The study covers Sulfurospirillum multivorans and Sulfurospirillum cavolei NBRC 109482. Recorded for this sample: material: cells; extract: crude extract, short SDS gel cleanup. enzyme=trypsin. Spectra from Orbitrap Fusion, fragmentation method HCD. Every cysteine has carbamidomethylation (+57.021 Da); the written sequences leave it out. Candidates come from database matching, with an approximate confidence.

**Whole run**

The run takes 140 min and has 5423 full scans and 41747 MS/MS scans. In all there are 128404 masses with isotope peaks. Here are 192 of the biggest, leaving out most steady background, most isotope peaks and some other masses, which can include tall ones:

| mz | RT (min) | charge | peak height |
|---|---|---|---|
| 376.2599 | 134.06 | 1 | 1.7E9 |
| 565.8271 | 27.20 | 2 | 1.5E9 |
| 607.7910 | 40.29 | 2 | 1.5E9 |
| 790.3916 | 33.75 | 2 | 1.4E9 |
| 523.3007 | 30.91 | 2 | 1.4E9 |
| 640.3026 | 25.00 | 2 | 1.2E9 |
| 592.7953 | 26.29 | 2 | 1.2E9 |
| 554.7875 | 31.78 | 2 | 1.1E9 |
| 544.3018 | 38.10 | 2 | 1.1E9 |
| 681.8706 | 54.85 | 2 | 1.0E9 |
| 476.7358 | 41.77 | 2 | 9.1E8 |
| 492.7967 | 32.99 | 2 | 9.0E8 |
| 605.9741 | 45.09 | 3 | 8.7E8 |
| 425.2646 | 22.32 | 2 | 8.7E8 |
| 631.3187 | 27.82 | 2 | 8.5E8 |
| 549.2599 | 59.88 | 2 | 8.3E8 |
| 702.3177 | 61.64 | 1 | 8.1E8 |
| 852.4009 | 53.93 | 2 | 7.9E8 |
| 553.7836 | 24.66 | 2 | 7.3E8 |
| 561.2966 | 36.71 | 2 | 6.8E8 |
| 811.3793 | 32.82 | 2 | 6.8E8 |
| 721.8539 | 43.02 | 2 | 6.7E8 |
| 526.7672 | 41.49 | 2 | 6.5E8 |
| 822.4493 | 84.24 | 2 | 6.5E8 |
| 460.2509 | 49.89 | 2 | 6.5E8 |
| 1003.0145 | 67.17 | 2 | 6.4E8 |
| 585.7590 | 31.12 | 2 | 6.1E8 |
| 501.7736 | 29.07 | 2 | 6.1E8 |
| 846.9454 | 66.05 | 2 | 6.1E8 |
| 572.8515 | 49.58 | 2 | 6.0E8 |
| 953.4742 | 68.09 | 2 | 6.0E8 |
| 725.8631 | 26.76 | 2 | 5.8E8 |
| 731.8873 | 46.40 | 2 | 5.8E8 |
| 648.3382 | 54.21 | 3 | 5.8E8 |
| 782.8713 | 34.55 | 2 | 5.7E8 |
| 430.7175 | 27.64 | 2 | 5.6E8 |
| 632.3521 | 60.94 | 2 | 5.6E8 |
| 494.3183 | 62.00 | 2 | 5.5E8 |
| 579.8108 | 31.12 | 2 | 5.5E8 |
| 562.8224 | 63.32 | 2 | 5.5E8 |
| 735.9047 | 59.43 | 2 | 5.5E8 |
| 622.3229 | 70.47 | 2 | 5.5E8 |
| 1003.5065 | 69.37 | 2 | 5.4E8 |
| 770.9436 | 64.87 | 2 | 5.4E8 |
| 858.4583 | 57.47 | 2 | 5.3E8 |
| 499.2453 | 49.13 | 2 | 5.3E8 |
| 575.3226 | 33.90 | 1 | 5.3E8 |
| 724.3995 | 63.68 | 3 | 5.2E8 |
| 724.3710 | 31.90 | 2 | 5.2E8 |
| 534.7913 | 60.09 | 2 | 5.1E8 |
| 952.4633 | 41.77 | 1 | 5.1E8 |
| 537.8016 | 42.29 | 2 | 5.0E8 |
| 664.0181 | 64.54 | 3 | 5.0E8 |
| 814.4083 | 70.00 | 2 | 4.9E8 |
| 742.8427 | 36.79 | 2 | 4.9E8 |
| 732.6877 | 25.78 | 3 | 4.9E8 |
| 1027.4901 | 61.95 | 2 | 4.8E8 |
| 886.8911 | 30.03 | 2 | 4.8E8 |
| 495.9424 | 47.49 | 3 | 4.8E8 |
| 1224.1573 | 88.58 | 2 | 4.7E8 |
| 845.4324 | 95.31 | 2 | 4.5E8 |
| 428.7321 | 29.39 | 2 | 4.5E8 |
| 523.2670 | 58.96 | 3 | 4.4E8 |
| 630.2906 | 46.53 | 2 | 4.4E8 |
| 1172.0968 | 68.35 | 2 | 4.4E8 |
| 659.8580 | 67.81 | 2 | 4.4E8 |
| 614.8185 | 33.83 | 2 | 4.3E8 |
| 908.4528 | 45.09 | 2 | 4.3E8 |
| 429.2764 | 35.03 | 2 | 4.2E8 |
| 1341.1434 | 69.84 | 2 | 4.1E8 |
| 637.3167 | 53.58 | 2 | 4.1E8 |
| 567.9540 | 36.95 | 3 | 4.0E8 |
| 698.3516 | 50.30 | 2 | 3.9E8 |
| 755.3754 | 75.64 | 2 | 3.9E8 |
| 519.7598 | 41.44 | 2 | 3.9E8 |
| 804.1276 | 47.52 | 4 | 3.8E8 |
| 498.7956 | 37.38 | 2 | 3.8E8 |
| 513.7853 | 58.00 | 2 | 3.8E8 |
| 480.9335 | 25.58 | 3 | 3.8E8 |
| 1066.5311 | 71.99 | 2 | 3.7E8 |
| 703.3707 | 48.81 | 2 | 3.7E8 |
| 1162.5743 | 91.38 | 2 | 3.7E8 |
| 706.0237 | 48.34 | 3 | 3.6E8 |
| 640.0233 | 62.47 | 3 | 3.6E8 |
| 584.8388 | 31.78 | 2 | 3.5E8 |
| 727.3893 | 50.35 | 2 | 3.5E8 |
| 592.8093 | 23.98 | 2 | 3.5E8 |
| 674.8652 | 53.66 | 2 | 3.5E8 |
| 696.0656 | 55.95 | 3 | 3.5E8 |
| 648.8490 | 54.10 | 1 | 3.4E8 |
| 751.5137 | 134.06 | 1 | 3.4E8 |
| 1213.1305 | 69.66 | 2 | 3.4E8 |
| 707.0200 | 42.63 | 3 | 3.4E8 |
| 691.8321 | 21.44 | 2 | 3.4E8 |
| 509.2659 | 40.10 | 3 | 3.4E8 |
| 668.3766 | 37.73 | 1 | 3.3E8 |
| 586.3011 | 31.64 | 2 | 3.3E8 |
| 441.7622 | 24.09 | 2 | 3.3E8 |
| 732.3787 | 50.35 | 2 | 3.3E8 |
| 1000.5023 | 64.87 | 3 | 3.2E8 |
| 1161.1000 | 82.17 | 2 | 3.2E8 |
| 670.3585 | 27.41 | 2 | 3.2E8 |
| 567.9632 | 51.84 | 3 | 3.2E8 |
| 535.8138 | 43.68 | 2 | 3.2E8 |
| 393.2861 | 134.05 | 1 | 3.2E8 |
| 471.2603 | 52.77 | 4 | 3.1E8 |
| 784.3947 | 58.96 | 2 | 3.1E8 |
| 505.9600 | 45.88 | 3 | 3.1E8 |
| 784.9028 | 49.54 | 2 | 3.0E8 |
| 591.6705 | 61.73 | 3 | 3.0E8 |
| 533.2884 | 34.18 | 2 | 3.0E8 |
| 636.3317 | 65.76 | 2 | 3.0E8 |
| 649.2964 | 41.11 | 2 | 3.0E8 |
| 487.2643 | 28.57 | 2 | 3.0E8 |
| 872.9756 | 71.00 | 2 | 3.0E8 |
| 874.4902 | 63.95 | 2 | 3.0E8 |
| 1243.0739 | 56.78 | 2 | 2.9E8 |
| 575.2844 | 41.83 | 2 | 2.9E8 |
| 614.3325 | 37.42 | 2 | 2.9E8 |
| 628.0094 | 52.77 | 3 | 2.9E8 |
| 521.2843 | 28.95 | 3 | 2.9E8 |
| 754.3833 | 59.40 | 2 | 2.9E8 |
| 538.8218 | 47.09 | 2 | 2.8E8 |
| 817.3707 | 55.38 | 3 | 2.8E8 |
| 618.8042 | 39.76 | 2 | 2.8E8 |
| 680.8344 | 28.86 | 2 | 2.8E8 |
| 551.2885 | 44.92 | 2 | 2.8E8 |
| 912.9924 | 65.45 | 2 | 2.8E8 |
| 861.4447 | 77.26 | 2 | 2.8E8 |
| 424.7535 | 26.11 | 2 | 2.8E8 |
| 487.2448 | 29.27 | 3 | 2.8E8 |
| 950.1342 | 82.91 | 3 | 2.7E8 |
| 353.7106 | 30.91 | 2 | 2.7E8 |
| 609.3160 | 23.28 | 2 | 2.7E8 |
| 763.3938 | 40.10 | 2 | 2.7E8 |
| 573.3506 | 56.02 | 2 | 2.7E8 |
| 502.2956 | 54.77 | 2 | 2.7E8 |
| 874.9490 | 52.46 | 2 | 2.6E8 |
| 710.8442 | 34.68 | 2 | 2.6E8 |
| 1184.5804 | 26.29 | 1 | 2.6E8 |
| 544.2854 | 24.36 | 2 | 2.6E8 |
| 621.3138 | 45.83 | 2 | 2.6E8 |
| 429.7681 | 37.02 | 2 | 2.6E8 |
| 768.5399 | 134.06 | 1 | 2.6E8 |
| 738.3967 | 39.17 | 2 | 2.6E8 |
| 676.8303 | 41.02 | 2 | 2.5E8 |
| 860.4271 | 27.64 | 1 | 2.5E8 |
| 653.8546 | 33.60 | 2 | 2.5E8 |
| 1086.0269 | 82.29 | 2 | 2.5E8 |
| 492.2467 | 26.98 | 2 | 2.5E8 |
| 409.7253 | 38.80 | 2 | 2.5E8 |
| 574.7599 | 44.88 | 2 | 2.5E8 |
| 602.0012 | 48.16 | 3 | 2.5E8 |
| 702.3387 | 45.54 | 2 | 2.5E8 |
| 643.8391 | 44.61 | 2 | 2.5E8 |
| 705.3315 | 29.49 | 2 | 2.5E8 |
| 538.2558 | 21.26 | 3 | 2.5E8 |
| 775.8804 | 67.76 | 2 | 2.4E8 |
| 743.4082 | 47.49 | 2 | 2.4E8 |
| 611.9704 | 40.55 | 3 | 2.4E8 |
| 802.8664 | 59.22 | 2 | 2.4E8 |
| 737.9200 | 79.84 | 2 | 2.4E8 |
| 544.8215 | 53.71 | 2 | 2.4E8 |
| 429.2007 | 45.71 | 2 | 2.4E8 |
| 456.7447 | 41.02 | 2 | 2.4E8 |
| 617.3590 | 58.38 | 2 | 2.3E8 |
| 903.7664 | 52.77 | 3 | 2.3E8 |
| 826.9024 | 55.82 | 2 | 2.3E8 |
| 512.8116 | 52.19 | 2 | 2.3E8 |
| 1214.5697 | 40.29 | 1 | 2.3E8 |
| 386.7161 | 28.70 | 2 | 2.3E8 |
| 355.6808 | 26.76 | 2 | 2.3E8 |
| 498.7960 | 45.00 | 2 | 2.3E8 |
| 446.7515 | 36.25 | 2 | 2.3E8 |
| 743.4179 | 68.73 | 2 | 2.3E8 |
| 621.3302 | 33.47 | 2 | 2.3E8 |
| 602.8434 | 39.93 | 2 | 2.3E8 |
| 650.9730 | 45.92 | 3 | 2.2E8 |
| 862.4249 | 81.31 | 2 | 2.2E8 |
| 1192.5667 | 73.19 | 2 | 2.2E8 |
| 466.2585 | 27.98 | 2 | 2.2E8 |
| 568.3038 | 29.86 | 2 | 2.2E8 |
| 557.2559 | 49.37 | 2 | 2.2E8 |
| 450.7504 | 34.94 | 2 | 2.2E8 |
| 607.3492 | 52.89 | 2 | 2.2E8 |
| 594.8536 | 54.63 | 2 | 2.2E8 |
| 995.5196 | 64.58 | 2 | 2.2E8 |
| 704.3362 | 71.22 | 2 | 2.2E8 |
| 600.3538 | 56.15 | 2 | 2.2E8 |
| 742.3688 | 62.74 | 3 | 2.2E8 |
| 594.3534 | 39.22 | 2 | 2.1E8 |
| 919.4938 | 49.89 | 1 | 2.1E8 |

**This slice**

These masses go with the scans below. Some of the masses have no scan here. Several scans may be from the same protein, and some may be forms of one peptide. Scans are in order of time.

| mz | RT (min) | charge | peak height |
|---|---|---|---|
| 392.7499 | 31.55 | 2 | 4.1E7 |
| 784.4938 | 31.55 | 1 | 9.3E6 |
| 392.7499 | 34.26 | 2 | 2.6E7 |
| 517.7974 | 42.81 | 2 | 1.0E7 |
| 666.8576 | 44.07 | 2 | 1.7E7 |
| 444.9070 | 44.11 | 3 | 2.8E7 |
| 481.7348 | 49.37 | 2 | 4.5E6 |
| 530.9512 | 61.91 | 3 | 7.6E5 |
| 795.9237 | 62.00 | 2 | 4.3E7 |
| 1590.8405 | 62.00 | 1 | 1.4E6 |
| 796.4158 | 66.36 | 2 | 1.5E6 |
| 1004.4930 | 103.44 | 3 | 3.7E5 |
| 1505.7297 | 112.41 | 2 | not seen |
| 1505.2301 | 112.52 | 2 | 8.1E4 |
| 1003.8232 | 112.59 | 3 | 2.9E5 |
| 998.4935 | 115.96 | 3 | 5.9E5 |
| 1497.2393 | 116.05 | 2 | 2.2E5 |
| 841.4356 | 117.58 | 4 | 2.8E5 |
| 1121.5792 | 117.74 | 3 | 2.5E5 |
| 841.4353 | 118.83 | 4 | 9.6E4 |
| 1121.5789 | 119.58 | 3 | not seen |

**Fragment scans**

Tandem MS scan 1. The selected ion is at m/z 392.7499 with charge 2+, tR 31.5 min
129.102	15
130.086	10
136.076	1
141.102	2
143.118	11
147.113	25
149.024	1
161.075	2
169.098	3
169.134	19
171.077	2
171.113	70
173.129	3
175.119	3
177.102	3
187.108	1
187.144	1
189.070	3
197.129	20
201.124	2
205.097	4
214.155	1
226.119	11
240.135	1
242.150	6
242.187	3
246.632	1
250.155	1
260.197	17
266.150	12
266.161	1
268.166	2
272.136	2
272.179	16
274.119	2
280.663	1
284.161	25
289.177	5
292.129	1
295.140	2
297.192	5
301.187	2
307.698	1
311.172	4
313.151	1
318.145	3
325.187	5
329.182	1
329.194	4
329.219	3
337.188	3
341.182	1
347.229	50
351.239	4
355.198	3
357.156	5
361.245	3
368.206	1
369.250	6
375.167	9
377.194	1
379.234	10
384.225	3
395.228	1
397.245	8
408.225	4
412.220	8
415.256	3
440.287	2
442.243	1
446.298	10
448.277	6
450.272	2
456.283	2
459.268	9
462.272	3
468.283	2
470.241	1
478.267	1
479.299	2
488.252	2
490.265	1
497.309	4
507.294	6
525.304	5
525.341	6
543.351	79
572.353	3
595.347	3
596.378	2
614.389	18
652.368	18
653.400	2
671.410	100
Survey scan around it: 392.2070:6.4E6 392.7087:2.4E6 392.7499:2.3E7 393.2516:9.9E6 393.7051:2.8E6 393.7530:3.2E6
Suggested sequence: IGAPVSLK
Chance of being right: 0.99
Next best: -
Fragment ions: 147.113 is y1 | 260.197 is y2 | 347.229 is y3 | 446.298 is y4 | 543.351 is y5 | 272.179 is y5²⁺ | 614.389 is y6 | 307.698 is y6²⁺ | 671.410 is y7 | 171.113 is b2 | 242.150 is b3 | 525.304 is b6 | 129.102 is y1-H2O | 130.086 is y1-NH3 | 242.187 is y2-H2O | 329.219 is y3-H2O | 525.341 is y5-H2O | 596.378 is y6-H2O | 653.400 is y7-H2O | 507.294 is b6-H2O | 143.118 is a2 | 214.155 is a3 | 497.309 is a6 | 141.102 is internal-AP-CO | 169.098 is internal-AP | 169.134 is internal-PV-CO | 173.129 is internal-SL-CO | 187.108 is internal-VS | 197.129 is internal-PV | 201.124 is internal-SL | 226.119 is internal-GAP | 266.150 is internal-PVS-H2O | 268.166 is internal-APV | 284.161 is internal-PVS | 325.187 is internal-GAPV | 355.198 is internal-APVS | 397.245 is internal-PVSL
Another precursor seems to contribute: MGFSTIK [z=2] - 189.070 is b2 | 361.245 is y3 | 448.277 is y4 | 595.347 is y5 | 652.368 is y6

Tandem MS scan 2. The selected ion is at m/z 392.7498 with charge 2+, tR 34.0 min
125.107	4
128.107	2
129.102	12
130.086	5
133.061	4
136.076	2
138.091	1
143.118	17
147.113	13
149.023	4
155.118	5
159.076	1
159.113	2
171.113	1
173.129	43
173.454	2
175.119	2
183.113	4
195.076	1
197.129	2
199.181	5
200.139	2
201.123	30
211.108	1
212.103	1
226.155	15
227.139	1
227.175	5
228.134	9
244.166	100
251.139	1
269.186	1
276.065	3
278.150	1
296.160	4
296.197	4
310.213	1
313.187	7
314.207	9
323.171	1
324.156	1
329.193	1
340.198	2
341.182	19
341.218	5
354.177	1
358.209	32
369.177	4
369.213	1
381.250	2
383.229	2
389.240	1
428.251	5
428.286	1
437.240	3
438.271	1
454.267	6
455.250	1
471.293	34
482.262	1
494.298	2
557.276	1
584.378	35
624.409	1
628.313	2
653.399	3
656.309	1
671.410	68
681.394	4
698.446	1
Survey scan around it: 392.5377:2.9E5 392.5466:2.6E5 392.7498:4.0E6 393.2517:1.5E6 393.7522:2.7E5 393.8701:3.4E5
Suggested sequence: LSILNPK
Chance of being right: 0.70
Next best: LSLINPK, 0.30
The I/L forms fit the peaks equally well.
Fragment ions under the best match: 147.113 is y1 | 244.166 is y2 | 358.209 is y3 | 471.293 is y4 | 584.378 is y5 | 671.410 is y6 | 201.123 is b2 | 314.207 is b3 | 129.102 is y1-H2O | 130.086 is y1-NH3 | 226.155 is y2-H2O | 227.139 is y2-NH3 | 340.198 is y3-H2O | 341.182 is y3-NH3 | 454.267 is y4-NH3 | 653.399 is y6-H2O | 183.113 is b2-H2O | 296.197 is b3-H2O | 173.129 is a2 | 199.181 is internal-IL-CO | 200.139 is internal-LN-CO | 212.103 is internal-NP | 227.175 is internal-IL | 228.134 is internal-LN | 341.218 is internal-ILN | 428.251 is internal-SILN | 438.271 is internal-ILNP

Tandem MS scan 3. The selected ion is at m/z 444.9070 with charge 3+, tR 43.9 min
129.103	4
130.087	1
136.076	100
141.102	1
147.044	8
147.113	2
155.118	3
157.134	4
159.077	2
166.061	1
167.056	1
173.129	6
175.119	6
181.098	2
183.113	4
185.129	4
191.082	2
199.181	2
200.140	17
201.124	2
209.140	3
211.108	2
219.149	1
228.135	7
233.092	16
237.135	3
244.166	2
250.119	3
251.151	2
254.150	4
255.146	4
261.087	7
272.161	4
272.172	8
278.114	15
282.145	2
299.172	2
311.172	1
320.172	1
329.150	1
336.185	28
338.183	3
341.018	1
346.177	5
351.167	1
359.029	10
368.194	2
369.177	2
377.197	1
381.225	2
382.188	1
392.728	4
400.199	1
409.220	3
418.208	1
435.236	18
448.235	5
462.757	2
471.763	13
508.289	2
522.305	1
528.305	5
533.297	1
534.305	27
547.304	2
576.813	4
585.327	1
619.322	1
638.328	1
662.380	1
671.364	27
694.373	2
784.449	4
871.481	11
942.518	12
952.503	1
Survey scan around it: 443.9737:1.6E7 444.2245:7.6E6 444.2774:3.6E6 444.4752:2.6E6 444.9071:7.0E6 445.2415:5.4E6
Suggested sequence: YNIASIHVYPR
Chance of being right: 0.99
Next best: -
Fragment ions: 175.119 is y1 | 272.172 is y2 | 435.236 is y3 | 534.305 is y4 | 671.364 is y5 | 336.185 is y5²⁺ | 784.449 is y6 | 392.728 is y6²⁺ | 871.481 is y7 | 942.518 is y8 | 471.763 is y8²⁺ | 528.305 is y9²⁺ | 585.327 is y10²⁺ | 278.114 is b2 | 255.146 is y2-NH3 | 418.208 is y3-NH3 | 462.757 is y8-H2O²⁺ | 576.813 is y10-NH3²⁺ | 261.087 is b2-NH3 | 250.119 is a2 | 157.134 is internal-IA-CO | 159.077 is internal-AS | 173.129 is internal-SI-CO | 183.113 is internal-SI-H2O | 185.129 is internal-IA | 200.140 is internal-NI-CO | 201.124 is internal-SI | 209.140 is internal-HV-CO | 228.135 is internal-NI | 237.135 is internal-HV | 251.151 is internal-IH | 254.150 is internal-IAS-H2O | 272.161 is internal-IAS | 299.172 is internal-NIA | 320.172 is internal-SIH-H2O | 338.183 is internal-SIH | 400.199 is internal-HVY | 409.220 is internal-ASIH | 136.076 is Imm-Y

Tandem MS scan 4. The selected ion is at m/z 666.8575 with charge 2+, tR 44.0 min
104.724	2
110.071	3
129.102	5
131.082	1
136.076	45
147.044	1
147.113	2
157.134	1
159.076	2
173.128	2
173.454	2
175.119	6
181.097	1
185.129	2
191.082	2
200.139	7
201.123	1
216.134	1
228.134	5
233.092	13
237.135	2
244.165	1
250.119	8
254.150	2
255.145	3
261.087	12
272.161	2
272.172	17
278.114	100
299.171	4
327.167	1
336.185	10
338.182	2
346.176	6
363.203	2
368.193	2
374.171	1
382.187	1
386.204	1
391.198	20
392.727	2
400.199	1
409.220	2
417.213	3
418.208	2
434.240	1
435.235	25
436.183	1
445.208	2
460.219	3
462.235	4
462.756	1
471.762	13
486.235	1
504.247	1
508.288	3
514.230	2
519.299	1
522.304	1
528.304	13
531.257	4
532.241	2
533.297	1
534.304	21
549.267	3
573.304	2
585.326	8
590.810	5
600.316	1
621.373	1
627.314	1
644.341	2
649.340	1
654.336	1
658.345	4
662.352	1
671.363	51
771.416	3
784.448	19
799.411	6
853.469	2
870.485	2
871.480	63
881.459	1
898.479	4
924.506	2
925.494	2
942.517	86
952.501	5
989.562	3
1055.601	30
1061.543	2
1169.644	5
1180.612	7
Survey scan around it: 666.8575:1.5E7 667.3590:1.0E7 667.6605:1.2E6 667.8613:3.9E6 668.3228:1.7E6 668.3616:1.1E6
The same neutral mass as scan 3, in a different charge state and at about the same time. The peaks in common include scan 3's y5²⁺, y6, y6²⁺, y7, y8, y8²⁺, y9²⁺ and y10²⁺.
Suggested sequence: YNIASIHVYPR
Chance of being right: 0.99
Next best: -
Fragment ions: 175.119 is y1 | 272.172 is y2 | 435.235 is y3 | 534.304 is y4 | 671.363 is y5 | 336.185 is y5²⁺ | 784.448 is y6 | 392.727 is y6²⁺ | 871.480 is y7 | 942.517 is y8 | 471.762 is y8²⁺ | 1055.601 is y9 | 528.304 is y9²⁺ | 1169.644 is y10 | 585.326 is y10²⁺ | 278.114 is b2 | 391.198 is b3 | 462.235 is b4 | 549.267 is b5 | 662.352 is b6 | 799.411 is b7 | 898.479 is b8 | 1061.543 is b9 | 255.145 is y2-NH3 | 418.208 is y3-NH3 | 654.336 is y5-NH3 | 853.469 is y7-H2O | 924.506 is y8-H2O | 925.494 is y8-NH3 | 462.756 is y8-H2O²⁺ | 519.299 is y9-H2O²⁺ | 261.087 is b2-NH3 | 374.171 is b3-NH3 | 445.208 is b4-NH3 | 531.257 is b5-H2O | 532.241 is b5-NH3 | 644.341 is b6-H2O | 881.459 is b8-NH3 | 250.119 is a2 | 363.203 is a3 | 434.240 is a4 | 771.416 is a7 | 870.485 is a8 | 658.345 is precursor-NH3²⁺ | 131.082 is internal-AS-CO | 157.134 is internal-IA-CO | 159.076 is internal-AS | 173.128 is internal-SI-CO | 185.129 is internal-IA | 200.139 is internal-NI-CO | 201.123 is internal-SI | 228.134 is internal-NI | 237.135 is internal-HV | 254.150 is internal-IAS-H2O | 272.161 is internal-IAS | 299.171 is internal-NIA | 338.182 is internal-SIH | 386.204 is internal-NIAS | 400.199 is internal-HVY | 409.220 is internal-ASIH | 110.071 is Imm-H | 136.076 is Imm-Y

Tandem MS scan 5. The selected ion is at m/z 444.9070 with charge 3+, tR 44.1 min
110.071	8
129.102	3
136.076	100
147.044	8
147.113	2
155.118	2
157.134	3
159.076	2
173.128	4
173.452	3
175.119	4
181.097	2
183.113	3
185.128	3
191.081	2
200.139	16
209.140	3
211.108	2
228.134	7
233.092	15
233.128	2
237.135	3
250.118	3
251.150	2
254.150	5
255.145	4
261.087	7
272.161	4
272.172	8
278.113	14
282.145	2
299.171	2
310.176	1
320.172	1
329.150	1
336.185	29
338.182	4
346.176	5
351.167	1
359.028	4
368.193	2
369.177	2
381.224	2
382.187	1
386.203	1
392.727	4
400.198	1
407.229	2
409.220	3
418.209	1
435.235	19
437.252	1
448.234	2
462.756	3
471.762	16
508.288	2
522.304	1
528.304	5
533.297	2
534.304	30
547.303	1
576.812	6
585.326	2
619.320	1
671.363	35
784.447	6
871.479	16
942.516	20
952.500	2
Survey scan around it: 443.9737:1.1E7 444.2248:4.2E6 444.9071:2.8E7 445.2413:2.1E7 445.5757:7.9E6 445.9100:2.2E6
Same precursor as scan 3 and at about the same time. The peaks in common include scan 3's y5²⁺, y6, y6²⁺, y7, y8, y8²⁺, y9²⁺ and y10²⁺.
Suggested sequence: YNIASIHVYPR
Chance of being right: 0.99
Next best: -
Fragment ions: 175.119 is y1 | 272.172 is y2 | 435.235 is y3 | 534.304 is y4 | 671.363 is y5 | 336.185 is y5²⁺ | 784.447 is y6 | 392.727 is y6²⁺ | 871.479 is y7 | 942.516 is y8 | 471.762 is y8²⁺ | 528.304 is y9²⁺ | 585.326 is y10²⁺ | 278.113 is b2 | 255.145 is y2-NH3 | 418.209 is y3-NH3 | 462.756 is y8-H2O²⁺ | 576.812 is y10-NH3²⁺ | 261.087 is b2-NH3 | 250.118 is a2 | 157.134 is internal-IA-CO | 159.076 is internal-AS | 185.128 is internal-IA | 200.139 is internal-NI-CO | 209.140 is internal-HV-CO | 228.134 is internal-NI | 237.135 is internal-HV | 251.150 is internal-IH | 254.150 is internal-IAS-H2O | 272.161 is internal-IAS | 299.171 is internal-NIA | 320.172 is internal-SIH-H2O | 338.182 is internal-SIH | 386.203 is internal-NIAS | 400.198 is internal-HVY | 409.220 is internal-ASIH | 437.252 is internal-SIHV | 110.071 is Imm-H | 136.076 is Imm-Y

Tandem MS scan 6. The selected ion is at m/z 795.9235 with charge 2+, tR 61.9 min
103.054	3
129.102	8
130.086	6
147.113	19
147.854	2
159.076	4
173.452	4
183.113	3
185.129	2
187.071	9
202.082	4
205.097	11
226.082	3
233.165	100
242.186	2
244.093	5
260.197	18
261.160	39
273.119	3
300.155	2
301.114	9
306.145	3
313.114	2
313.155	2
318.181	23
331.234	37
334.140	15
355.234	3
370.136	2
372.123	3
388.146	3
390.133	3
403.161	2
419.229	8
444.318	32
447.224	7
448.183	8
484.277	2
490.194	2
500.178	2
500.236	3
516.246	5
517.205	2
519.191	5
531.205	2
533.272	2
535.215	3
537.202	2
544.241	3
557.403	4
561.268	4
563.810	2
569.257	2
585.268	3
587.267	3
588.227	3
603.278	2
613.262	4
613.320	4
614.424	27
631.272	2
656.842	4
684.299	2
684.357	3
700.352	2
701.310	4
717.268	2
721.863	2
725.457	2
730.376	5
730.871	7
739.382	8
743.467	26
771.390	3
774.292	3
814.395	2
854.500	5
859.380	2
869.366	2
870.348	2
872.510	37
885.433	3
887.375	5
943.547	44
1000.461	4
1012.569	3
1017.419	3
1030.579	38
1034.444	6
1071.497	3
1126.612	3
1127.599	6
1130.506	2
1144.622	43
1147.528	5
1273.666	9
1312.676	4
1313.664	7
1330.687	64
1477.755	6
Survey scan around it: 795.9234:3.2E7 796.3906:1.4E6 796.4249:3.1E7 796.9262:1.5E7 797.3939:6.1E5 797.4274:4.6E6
Suggested sequence: IFGENSAEEGIIALK
Chance of being right: 0.99
Next best: -
Fragment ions: 147.113 is y1 | 260.197 is y2 | 331.234 is y3 | 444.318 is y4 | 557.403 is y5 | 614.424 is y6 | 743.467 is y7 | 872.510 is y8 | 943.547 is y9 | 1030.579 is y10 | 1144.622 is y11 | 1273.666 is y12 | 1330.687 is y13 | 1477.755 is y14 | 739.382 is y14²⁺ | 261.160 is b2 | 318.181 is b3 | 447.224 is b4 | 561.268 is b5 | 1034.444 is b10 | 1147.528 is b11 | 129.102 is y1-H2O | 130.086 is y1-NH3 | 242.186 is y2-H2O | 725.457 is y7-H2O | 854.500 is y8-H2O | 1012.569 is y10-H2O | 1126.612 is y11-H2O | 1127.599 is y11-NH3 | 563.810 is y11-H2O²⁺ | 1312.676 is y13-H2O | 1313.664 is y13-NH3 | 656.842 is y13-H2O²⁺ | 730.376 is y14-H2O²⁺ | 730.871 is y14-NH3²⁺ | 544.241 is b5-NH3 | 631.272 is b6-NH3 | 1017.419 is b10-NH3 | 1130.506 is b11-NH3 | 233.165 is a2 | 419.229 is a4 | 533.272 is a5 | 159.076 is internal-SA | 185.129 is internal-IA | 187.071 is internal-GE | 202.082 is internal-NS | 205.097 is internal-FG | 226.082 is internal-EN-H2O | 244.093 is internal-EN | 273.119 is internal-NSA | 300.155 is internal-EGI | 301.114 is internal-GEN | 334.140 is internal-FGE | 355.234 is internal-GIIA | 388.146 is internal-GENS | 448.183 is internal-FGEN

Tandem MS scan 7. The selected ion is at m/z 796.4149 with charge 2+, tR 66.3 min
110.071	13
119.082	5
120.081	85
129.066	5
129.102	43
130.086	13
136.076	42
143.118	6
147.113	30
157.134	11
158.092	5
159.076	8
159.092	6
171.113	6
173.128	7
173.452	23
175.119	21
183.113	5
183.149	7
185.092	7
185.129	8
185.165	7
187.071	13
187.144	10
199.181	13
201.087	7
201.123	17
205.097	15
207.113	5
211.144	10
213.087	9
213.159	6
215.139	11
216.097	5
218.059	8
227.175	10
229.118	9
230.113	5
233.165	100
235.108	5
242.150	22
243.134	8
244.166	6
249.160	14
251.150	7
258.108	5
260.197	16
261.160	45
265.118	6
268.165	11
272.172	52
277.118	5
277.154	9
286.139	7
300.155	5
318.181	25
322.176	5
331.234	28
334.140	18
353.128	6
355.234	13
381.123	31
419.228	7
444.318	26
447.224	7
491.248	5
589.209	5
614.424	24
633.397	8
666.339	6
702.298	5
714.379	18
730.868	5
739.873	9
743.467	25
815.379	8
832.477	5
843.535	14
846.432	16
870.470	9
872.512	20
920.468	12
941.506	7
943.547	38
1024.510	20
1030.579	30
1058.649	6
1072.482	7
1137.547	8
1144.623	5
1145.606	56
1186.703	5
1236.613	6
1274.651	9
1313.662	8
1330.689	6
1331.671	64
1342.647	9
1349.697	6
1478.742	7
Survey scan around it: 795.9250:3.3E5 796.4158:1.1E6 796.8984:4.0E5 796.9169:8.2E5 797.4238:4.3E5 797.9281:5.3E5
Relative to scan 6, the neutral mass is about 0.98 Da heavier. Shared peaks include that scan's y2, y3, y4, y6, y7, y8, y9 and y10. Shifted by that mass, divided by the ion's charge: that scan's y11 to 1145.606, y12 to 1274.651, y13 to 1331.671, y14 to 1478.742, y14²⁺ to 739.873.
Suggested sequence: IFGEN(deam)SAEEGIIALK
Chance of being right: 0.99
Next best: -
Fragment ions: 147.113 is y1 | 260.197 is y2 | 331.234 is y3 | 444.318 is y4 | 614.424 is y6 | 743.467 is y7 | 872.512 is y8 | 943.547 is y9 | 1030.579 is y10 | 1145.606 is y11 | 1274.651 is y12 | 1331.671 is y13 | 666.339 is y13²⁺ | 1478.742 is y14 | 739.873 is y14²⁺ | 261.160 is b2 | 318.181 is b3 | 447.224 is b4 | 129.102 is y1-H2O | 130.086 is y1-NH3 | 1313.662 is y13-H2O | 730.868 is y14-H2O²⁺ | 233.165 is a2 | 419.228 is a4 | 143.118 is internal-GI-CO | 157.134 is internal-IA-CO | 159.076 is internal-SA | 171.113 is internal-GI | 185.129 is internal-IA | 187.071 is internal-GE | 199.181 is internal-II-CO | 201.087 is internal-AE | 205.097 is internal-FG | 227.175 is internal-II | 300.155 is internal-EGI | 334.140 is internal-FGE | 355.234 is internal-GIIA | 120.081 is Imm-F

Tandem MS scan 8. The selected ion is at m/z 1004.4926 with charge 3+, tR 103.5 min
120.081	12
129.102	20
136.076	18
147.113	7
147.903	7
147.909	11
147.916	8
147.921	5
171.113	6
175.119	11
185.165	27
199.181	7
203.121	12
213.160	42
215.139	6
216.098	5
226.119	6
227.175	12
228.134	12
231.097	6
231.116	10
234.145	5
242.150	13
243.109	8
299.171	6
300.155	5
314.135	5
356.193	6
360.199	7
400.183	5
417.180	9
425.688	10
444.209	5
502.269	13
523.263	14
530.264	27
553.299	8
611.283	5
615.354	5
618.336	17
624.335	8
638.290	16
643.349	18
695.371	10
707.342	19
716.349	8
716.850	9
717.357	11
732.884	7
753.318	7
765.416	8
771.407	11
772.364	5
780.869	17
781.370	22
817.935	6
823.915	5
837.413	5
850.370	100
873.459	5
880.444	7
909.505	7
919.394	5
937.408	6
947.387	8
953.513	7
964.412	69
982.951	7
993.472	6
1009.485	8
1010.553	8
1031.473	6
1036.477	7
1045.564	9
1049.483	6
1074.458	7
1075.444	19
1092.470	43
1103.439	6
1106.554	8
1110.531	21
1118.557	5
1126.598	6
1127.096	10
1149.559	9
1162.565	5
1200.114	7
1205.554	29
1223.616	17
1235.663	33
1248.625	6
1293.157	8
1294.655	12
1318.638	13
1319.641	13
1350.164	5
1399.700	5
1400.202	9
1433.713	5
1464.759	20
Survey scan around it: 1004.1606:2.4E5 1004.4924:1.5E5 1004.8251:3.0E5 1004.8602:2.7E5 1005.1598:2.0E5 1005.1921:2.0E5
Suggested sequence: MVEGIIQTVM(ox)ETTEILLQNPDDYNAR picked at isotope +2
Chance of being right: 0.99
Next best: -
Fragment ions: 175.119 is y1 | 360.199 is y3 | 523.263 is y4 | 638.290 is y5 | 753.318 is y6 | 850.370 is y7 | 425.688 is y7²⁺ | 964.412 is y8 | 1092.470 is y9 | 1205.554 is y10 | 1318.638 is y11 | 231.116 is b2 | 417.180 is b4 | 530.264 is b5 | 643.349 is b6 | 771.407 is b7 | 1118.557 is b10 | 947.387 is y8-NH3 | 1074.458 is y9-H2O | 1075.444 is y9-NH3 | 953.513 is b9-H2O | 203.121 is a2 | 502.269 is a5 | 615.354 is a6 | 300.155 is internal-EGI | 356.193 is internal-LQN | 136.076 is Imm-Y | 1319.641 is y11 iso1

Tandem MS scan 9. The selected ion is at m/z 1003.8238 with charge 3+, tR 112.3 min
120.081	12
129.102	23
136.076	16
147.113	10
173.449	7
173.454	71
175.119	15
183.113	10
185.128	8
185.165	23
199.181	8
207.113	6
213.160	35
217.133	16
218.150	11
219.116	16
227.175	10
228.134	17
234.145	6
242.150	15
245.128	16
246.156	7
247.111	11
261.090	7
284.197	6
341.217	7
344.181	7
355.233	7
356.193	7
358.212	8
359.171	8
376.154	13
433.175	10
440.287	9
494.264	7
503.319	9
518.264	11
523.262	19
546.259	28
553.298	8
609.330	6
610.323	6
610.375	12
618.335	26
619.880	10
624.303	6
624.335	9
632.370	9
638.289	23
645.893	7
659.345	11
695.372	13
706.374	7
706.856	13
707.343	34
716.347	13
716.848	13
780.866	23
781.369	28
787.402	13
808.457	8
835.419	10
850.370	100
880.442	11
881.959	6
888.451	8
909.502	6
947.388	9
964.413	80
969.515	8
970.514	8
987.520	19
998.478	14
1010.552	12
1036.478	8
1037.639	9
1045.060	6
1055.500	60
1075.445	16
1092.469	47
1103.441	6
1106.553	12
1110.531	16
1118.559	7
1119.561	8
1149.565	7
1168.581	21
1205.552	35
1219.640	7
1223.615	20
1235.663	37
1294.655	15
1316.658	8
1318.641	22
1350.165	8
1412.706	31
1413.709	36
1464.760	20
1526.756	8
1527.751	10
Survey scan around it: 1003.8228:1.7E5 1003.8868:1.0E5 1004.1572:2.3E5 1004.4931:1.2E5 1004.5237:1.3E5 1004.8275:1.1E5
Suggested sequence: M(ox)VEGIIQTVMETTEILLQNPDDYNAR
Chance of being right: 0.99
Next best: -
Fragment ions: 175.119 is y1 | 246.156 is y2 | 523.262 is y4 | 638.289 is y5 | 850.370 is y7 | 964.413 is y8 | 1092.469 is y9 | 1205.552 is y10 | 1318.641 is y11 | 247.111 is b2 | 376.154 is b3 | 433.175 is b4 | 546.259 is b5 | 659.345 is b6 | 787.402 is b7 | 888.451 is b8 | 987.520 is b9 | 1118.559 is b10 | 947.388 is y8-NH3 | 1075.445 is y9-NH3 | 1413.709 is y12-H2O | 183.113 is b2-CH4SO | 969.515 is b9-H2O | 219.116 is a2 | 518.264 is a5 | 284.197 is internal-GII | 344.181 is internal-TEI | 355.233 is internal-IIQ | 356.193 is internal-LQN | 136.076 is Imm-Y | 970.514 is b9-H2O iso1 | 1119.561 is b10 iso1

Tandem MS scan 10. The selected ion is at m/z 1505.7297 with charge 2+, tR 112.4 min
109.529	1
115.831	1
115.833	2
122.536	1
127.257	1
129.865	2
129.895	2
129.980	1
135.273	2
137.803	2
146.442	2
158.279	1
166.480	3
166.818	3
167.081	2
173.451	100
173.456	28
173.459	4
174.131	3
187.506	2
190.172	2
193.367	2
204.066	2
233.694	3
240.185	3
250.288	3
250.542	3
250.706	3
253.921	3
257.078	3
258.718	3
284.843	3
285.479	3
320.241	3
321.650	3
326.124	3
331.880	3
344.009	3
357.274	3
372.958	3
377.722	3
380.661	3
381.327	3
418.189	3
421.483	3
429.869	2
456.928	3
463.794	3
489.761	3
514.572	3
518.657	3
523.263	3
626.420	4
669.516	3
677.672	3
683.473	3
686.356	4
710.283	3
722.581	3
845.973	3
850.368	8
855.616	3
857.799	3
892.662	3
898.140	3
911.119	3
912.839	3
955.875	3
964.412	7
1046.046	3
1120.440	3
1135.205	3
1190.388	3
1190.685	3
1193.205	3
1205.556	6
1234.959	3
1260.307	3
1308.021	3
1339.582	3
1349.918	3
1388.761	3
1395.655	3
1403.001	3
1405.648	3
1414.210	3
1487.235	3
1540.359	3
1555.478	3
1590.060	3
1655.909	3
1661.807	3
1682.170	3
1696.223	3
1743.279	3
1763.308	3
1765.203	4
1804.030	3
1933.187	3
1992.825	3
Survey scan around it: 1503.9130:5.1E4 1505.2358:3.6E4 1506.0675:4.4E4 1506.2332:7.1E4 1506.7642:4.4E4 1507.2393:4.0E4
Suggested sequence: MVEGIIQTVM(ox)ETTEILLQNPDDYNAR picked at isotope +1
Chance of being right: 0.40
Next best: M(ox)VEGIIQTVMETTEILLQNPDDYNAR picked at isotope +1, 0.20; none of these, 0.40
Too few site-determining ions to place the modification firmly.
Fragment ions under the best match: 523.263 is y4 | 850.368 is y7 | 964.412 is y8 | 1205.556 is y10 | 1661.807 is y14

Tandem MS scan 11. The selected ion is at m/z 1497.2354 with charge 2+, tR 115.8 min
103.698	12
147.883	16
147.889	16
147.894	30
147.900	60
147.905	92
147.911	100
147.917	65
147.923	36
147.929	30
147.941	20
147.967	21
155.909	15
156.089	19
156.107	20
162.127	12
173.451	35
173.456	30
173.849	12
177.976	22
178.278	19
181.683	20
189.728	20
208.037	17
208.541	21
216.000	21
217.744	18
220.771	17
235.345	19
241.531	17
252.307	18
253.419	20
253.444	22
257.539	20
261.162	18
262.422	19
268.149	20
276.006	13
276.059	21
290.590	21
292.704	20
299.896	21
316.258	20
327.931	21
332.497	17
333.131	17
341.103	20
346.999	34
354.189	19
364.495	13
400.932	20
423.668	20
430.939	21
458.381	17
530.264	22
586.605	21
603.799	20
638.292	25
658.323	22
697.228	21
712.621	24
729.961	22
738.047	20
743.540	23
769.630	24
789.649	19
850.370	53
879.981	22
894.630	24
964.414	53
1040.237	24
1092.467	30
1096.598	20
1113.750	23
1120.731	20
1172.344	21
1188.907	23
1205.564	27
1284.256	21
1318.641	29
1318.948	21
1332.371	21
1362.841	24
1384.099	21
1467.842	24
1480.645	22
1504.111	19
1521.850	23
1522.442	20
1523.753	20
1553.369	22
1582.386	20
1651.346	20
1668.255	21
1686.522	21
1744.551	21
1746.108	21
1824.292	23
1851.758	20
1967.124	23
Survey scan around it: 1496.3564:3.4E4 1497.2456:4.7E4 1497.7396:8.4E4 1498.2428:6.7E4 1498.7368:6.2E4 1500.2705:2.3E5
Relative to scan 9, the neutral mass is about 15.99 Da lighter. The peaks in common include scan 9's y5, y7, y8, y9, y10 and y11. Shifted by that mass: scan 9's b5 to 530.264.
Suggested sequence: MVEGIIQTVMETTEILLQNPDDYNAR
Chance of being right: 0.90
Next best: -
Fragment ions: 638.292 is y5 | 850.370 is y7 | 964.414 is y8 | 1092.467 is y9 | 1205.564 is y10 | 1318.641 is y11 | 530.264 is b5

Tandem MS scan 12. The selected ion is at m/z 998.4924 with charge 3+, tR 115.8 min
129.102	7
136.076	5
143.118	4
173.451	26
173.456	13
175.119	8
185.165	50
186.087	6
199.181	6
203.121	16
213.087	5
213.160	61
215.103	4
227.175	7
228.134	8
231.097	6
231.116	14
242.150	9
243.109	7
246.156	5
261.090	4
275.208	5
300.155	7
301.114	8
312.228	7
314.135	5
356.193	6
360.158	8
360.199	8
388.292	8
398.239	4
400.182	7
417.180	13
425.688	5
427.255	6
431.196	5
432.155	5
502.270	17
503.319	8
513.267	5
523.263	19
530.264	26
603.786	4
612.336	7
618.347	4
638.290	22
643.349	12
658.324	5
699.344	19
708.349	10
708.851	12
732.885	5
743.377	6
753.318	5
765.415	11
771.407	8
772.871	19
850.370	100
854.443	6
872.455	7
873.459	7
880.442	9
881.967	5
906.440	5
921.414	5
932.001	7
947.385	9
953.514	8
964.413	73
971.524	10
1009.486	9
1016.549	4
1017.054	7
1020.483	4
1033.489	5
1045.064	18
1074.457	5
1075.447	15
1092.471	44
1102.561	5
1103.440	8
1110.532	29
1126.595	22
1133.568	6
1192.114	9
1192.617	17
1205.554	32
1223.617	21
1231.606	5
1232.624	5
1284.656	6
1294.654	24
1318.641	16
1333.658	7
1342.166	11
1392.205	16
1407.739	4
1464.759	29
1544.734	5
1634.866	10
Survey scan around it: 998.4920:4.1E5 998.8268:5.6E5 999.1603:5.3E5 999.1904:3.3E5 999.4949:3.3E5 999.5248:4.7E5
The same neutral mass as scan 11, in a different charge state and at about the same time. Shared peaks include scan 11's b5, y5, y7, y8, y9, y10 and y11.
Suggested sequence: MVEGIIQTVMETTEILLQNPDDYNAR
Chance of being right: 0.99
Next best: -
Fragment ions: 175.119 is y1 | 246.156 is y2 | 360.199 is y3 | 523.263 is y4 | 638.290 is y5 | 753.318 is y6 | 850.370 is y7 | 425.688 is y7²⁺ | 964.413 is y8 | 1092.471 is y9 | 1205.554 is y10 | 1318.641 is y11 | 231.116 is b2 | 360.158 is b3 | 417.180 is b4 | 530.264 is b5 | 643.349 is b6 | 771.407 is b7 | 872.455 is b8 | 971.524 is b9 | 1102.561 is b10 | 1231.606 is b11 | 947.385 is y8-NH3 | 1074.457 is y9-H2O | 1075.447 is y9-NH3 | 854.443 is b8-H2O | 953.514 is b9-H2O | 1544.734 is b14-H2O | 203.121 is a2 | 502.270 is a5 | 186.087 is internal-NA | 199.181 is internal-II-CO | 213.087 is internal-PD | 227.175 is internal-II | 231.097 is internal-ET | 242.150 is internal-IQ | 243.109 is internal-QN | 261.090 is internal-ME | 300.155 is internal-EGI | 356.193 is internal-LQN | 136.076 is Imm-Y | 873.459 is b8 iso1

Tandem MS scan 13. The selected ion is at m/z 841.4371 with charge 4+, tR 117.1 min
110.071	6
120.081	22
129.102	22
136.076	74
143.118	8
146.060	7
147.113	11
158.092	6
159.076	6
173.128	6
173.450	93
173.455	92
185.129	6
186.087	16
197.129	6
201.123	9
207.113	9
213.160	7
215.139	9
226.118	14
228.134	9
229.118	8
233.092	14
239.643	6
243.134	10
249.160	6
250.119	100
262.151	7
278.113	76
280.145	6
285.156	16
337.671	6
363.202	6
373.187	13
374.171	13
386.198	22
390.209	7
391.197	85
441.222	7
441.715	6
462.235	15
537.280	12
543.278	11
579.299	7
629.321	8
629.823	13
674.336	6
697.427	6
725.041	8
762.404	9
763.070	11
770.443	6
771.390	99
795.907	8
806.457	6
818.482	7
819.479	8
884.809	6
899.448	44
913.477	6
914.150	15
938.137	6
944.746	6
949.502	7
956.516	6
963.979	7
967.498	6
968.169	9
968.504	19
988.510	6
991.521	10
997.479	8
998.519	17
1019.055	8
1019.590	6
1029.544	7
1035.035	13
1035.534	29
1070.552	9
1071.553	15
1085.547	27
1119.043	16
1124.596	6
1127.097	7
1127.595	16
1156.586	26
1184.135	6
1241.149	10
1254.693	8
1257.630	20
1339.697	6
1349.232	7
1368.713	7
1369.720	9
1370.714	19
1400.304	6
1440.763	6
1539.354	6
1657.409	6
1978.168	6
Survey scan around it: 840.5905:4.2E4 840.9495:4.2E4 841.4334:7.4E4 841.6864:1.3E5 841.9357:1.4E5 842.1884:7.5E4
Suggested sequence: NYLAYSAVDIIAHVIEGYLTASVQPHFQSR
Chance of being right: 0.99
Next best: -
Fragment ions: 262.151 is y2 | 390.209 is y3 | 537.280 is y4 | 674.336 is y5 | 337.671 is y5²⁺ | 771.390 is y6 | 386.198 is y6²⁺ | 899.448 is y7 | 998.519 is y8 | 1085.547 is y9 | 543.278 is y9²⁺ | 1156.586 is y10 | 1257.630 is y11 | 629.321 is y11²⁺ | 1370.714 is y12 | 795.907 is y14²⁺ | 1035.035 is y18²⁺ | 1070.552 is y19²⁺ | 1127.097 is y20²⁺ | 1241.149 is y22²⁺ | 1369.720 is y25²⁺ | 913.477 is y25³⁺ | 991.521 is y27³⁺ | 278.113 is b2 | 391.197 is b3 | 462.235 is b4 | 158.092 is y1-NH3 | 441.222 is y7-H2O²⁺ | 441.715 is y7-NH3²⁺ | 373.187 is b3-H2O | 374.171 is b3-NH3 | 250.119 is a2 | 363.202 is a3 | 159.076 is internal-SA | 185.129 is internal-LA | 197.129 is internal-LT-H2O | 201.123 is internal-DI-CO | 213.160 is internal-VI | 215.139 is internal-LT | 226.118 is internal-QP | 228.134 is internal-VQ | 229.118 is internal-DI | 243.134 is internal-IE | 110.071 is Imm-H | 120.081 is Imm-F | 136.076 is Imm-Y | 1035.534 is y18²⁺ iso1 | 1127.595 is y20²⁺ iso1

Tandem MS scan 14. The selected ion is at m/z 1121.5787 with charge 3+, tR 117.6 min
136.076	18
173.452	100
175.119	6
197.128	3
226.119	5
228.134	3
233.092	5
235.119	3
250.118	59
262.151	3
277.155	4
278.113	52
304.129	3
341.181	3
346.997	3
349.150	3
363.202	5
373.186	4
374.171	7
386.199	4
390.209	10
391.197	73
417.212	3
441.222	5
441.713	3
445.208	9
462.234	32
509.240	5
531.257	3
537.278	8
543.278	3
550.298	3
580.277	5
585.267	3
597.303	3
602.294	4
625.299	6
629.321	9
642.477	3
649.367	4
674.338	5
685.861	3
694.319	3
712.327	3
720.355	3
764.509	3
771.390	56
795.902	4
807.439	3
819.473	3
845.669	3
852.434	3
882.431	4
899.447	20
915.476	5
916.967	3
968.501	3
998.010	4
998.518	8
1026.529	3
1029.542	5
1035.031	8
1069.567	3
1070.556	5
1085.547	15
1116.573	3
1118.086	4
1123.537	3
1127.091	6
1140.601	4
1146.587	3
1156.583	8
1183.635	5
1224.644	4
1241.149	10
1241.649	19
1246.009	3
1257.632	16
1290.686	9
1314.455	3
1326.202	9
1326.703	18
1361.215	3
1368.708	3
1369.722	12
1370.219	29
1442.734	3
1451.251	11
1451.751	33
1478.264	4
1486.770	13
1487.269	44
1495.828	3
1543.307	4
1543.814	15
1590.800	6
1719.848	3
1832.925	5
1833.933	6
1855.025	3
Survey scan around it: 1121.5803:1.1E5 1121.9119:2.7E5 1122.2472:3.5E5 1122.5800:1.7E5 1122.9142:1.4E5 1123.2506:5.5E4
The same neutral mass as scan 13, at another charge. The peaks in common include scan 13's y11, y11²⁺, y14²⁺, y18²⁺, y19²⁺, y20²⁺, y22²⁺ and y25²⁺.
Suggested sequence: NYLAYSAVDIIAHVIEGYLTASVQPHFQSR
Chance of being right: 0.99
Next best: -
Fragment ions: 175.119 is y1 | 262.151 is y2 | 390.209 is y3 | 537.278 is y4 | 674.338 is y5 | 771.390 is y6 | 386.199 is y6²⁺ | 899.447 is y7 | 998.518 is y8 | 1085.547 is y9 | 543.278 is y9²⁺ | 1156.583 is y10 | 1257.632 is y11 | 629.321 is y11²⁺ | 685.861 is y12²⁺ | 1590.800 is y14 | 795.902 is y14²⁺ | 1719.848 is y15 | 1832.925 is y16 | 916.967 is y16²⁺ | 1035.031 is y18²⁺ | 1070.556 is y19²⁺ | 1127.091 is y20²⁺ | 1183.635 is y21²⁺ | 1241.149 is y22²⁺ | 1290.686 is y23²⁺ | 1326.202 is y24²⁺ | 1369.722 is y25²⁺ | 1451.251 is y26²⁺ | 1486.770 is y27²⁺ | 1543.307 is y28²⁺ | 278.113 is b2 | 391.197 is b3 | 462.234 is b4 | 625.299 is b5 | 712.327 is b6 | 882.431 is b8 | 915.476 is b17²⁺ | 1487.269 is b27²⁺ | 441.222 is y7-H2O²⁺ | 441.713 is y7-NH3²⁺ | 1118.086 is y20-H2O²⁺ | 1361.215 is y25-NH3²⁺ | 1442.734 is y26-NH3²⁺ | 373.186 is b3-H2O | 374.171 is b3-NH3 | 445.208 is b4-NH3 | 694.319 is b6-H2O | 1478.264 is b27-H2O²⁺ | 250.118 is a2 | 363.202 is a3 | 597.303 is a5 | 226.119 is internal-QP | 228.134 is internal-VQ | 235.119 is internal-PH | 277.155 is internal-YL | 136.076 is Imm-Y | 1241.649 is y22²⁺ iso1 | 1326.703 is y24²⁺ iso1 | 1370.219 is y25²⁺ iso1 | 1451.751 is y26²⁺ iso1 | 1543.814 is y28²⁺ iso1 | 1833.933 is y16 iso1

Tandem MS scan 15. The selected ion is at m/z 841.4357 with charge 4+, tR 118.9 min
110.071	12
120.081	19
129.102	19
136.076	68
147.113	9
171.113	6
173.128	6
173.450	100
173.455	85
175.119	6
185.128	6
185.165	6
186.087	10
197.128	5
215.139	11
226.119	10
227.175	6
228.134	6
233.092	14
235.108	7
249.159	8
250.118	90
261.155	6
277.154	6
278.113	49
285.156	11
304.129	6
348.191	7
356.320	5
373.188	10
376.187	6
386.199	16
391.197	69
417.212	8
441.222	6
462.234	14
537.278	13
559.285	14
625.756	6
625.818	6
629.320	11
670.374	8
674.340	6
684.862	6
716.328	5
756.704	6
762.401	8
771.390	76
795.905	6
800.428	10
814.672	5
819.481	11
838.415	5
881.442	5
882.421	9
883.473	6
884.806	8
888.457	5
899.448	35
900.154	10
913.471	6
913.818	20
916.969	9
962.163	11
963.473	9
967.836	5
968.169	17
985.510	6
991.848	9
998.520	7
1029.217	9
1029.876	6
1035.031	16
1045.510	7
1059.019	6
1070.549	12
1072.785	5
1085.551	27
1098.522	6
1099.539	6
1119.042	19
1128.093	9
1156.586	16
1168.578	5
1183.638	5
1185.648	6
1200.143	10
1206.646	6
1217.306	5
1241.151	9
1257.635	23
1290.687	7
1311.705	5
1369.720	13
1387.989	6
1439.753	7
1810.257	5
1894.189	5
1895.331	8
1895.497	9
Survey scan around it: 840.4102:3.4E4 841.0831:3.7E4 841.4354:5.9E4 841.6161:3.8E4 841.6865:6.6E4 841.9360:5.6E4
Same neutral mass as scan 14, in a different charge state. The peaks in common include scan 14's y14²⁺, y16²⁺, y18²⁺, y19²⁺, y21²⁺, y22²⁺, y23²⁺ and y25²⁺.
Suggested sequence: NYLAYSAVDIIAHVIEGYLTASVQPHFQSR
Chance of being right: 0.99
Next best: -
Fragment ions: 175.119 is y1 | 537.278 is y4 | 674.340 is y5 | 771.390 is y6 | 386.199 is y6²⁺ | 899.448 is y7 | 998.520 is y8 | 1085.551 is y9 | 1156.586 is y10 | 1257.635 is y11 | 629.320 is y11²⁺ | 795.905 is y14²⁺ | 916.969 is y16²⁺ | 1035.031 is y18²⁺ | 1070.549 is y19²⁺ | 1183.638 is y21²⁺ | 1241.151 is y22²⁺ | 1290.687 is y23²⁺ | 1369.720 is y25²⁺ | 967.836 is y26³⁺ | 1029.217 is y28³⁺ | 278.113 is b2 | 391.197 is b3 | 462.234 is b4 | 991.848 is b27³⁺ | 881.442 is y7-H2O | 441.222 is y7-H2O²⁺ | 373.188 is b3-H2O | 250.118 is a2 | 171.113 is internal-AV | 185.128 is internal-LA | 197.128 is internal-LT-H2O | 215.139 is internal-LT | 226.119 is internal-QP | 227.175 is internal-II | 228.134 is internal-VQ | 235.108 is internal-AY | 249.159 is internal-YL-CO | 277.154 is internal-YL | 348.191 is internal-YLA | 110.071 is Imm-H | 120.081 is Imm-F | 136.076 is Imm-Y | 968.169 is y26³⁺ iso1

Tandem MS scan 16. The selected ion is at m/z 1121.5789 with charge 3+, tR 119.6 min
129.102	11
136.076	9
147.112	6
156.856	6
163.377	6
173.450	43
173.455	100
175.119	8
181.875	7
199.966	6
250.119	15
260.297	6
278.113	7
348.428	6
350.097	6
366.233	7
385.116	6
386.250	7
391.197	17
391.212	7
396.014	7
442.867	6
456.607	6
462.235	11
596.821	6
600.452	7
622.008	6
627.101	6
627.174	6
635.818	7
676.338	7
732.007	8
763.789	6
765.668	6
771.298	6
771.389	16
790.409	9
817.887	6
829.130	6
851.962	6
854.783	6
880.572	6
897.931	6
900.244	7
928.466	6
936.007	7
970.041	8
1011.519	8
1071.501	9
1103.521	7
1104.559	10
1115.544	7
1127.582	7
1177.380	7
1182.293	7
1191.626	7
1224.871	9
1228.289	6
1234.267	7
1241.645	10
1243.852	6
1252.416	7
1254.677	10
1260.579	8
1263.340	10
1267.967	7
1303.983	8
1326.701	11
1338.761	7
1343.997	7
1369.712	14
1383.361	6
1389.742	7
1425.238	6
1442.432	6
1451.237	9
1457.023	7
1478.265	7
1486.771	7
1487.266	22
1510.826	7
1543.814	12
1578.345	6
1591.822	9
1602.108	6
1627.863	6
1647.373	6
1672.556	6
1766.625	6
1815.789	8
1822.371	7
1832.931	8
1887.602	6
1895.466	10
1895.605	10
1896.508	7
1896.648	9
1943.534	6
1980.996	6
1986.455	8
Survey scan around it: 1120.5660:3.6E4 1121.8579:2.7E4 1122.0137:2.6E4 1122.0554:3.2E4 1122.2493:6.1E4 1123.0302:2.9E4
Same precursor as scan 14, but 2 min later. The peaks in common include scan 14's b4, b27²⁺, y1, y6, y16, y25²⁺, y26²⁺ and y27²⁺.
Suggested sequence: NYLAYSAVDIIAHVIEGYLTASVQPHFQSR
Chance of being right: 0.90
Next best: -
Fragment ions: 175.119 is y1 | 771.389 is y6 | 1832.931 is y16 | 1369.712 is y25²⁺ | 1451.237 is y26²⁺ | 1486.771 is y27²⁺ | 278.113 is b2 | 391.197 is b3 | 462.235 is b4 | 1487.266 is b27²⁺ | 1478.265 is b27-H2O²⁺ | 250.119 is a2 | 136.076 is Imm-Y

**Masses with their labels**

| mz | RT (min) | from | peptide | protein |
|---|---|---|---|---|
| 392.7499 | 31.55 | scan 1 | IGAPVSLK | NADH-dependent butanol dehydrogenase A (A0AA86AP85) |
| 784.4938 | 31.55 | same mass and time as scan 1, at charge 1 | IGAPVSLK | NADH-dependent butanol dehydrogenase A (A0AA86AP85) |
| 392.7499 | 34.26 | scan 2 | LSILNPK (I or L uncertain) | NADH-dependent butanol dehydrogenase A (A0AA86AP85) |
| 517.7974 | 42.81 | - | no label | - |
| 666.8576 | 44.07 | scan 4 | YNIASIHVYPR | NADH-dependent butanol dehydrogenase A (A0AA86AP85) |
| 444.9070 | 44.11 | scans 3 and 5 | YNIASIHVYPR | NADH-dependent butanol dehydrogenase A (A0AA86AP85) |
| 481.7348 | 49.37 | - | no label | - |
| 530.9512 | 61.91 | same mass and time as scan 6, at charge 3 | IFGENSAEEGIIALK | NADH-dependent butanol dehydrogenase A (A0AA86AP85) |
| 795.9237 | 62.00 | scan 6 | IFGENSAEEGIIALK | NADH-dependent butanol dehydrogenase A (A0AA86AP85) |
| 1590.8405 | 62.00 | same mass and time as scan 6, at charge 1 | IFGENSAEEGIIALK | NADH-dependent butanol dehydrogenase A (A0AA86AP85) |
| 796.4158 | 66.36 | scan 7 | IFGEN(deam)SAEEGIIALK | NADH-dependent butanol dehydrogenase A (A0AA86AP85) |
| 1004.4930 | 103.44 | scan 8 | MVEGIIQTVM(ox)ETTEILLQNPDDYNAR picked at isotope +2 | NADH-dependent butanol dehydrogenase A (A0AA86AP85) |
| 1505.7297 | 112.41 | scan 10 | MVEGIIQTVM(ox)ETTEILLQNPDDYNAR picked at isotope +1 (only a guess) | NADH-dependent butanol dehydrogenase A (A0AA86AP85), if the peptide is right |
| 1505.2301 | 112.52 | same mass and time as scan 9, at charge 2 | M(ox)VEGIIQTVMETTEILLQNPDDYNAR | NADH-dependent butanol dehydrogenase A (A0AA86AP85) |
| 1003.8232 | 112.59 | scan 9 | M(ox)VEGIIQTVMETTEILLQNPDDYNAR | NADH-dependent butanol dehydrogenase A (A0AA86AP85) |
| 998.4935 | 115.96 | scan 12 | MVEGIIQTVMETTEILLQNPDDYNAR | NADH-dependent butanol dehydrogenase A (A0AA86AP85) |
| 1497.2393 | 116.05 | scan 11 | MVEGIIQTVMETTEILLQNPDDYNAR | NADH-dependent butanol dehydrogenase A (A0AA86AP85) |
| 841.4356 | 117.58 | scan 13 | NYLAYSAVDIIAHVIEGYLTASVQPHFQSR | NADH-dependent butanol dehydrogenase A (A0AA86AP85) |
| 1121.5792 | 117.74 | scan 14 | NYLAYSAVDIIAHVIEGYLTASVQPHFQSR | NADH-dependent butanol dehydrogenase A (A0AA86AP85) |
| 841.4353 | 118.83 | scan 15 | NYLAYSAVDIIAHVIEGYLTASVQPHFQSR | NADH-dependent butanol dehydrogenase A (A0AA86AP85) |
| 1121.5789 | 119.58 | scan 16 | NYLAYSAVDIIAHVIEGYLTASVQPHFQSR | NADH-dependent butanol dehydrogenase A (A0AA86AP85) |

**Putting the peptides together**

- Scans 1, 2, 3, 4, 5, 6, 7, 8, 9, 11, 12, 13, 14, 15 and 16: 6 peptides of NADH-dependent butanol dehydrogenase A (SMUL_2638, A0AA86AP85). These scans cover residues 162-179, 187-242, 313-327 and 333-340 of its 381 residues. Scan 10 may belong here too.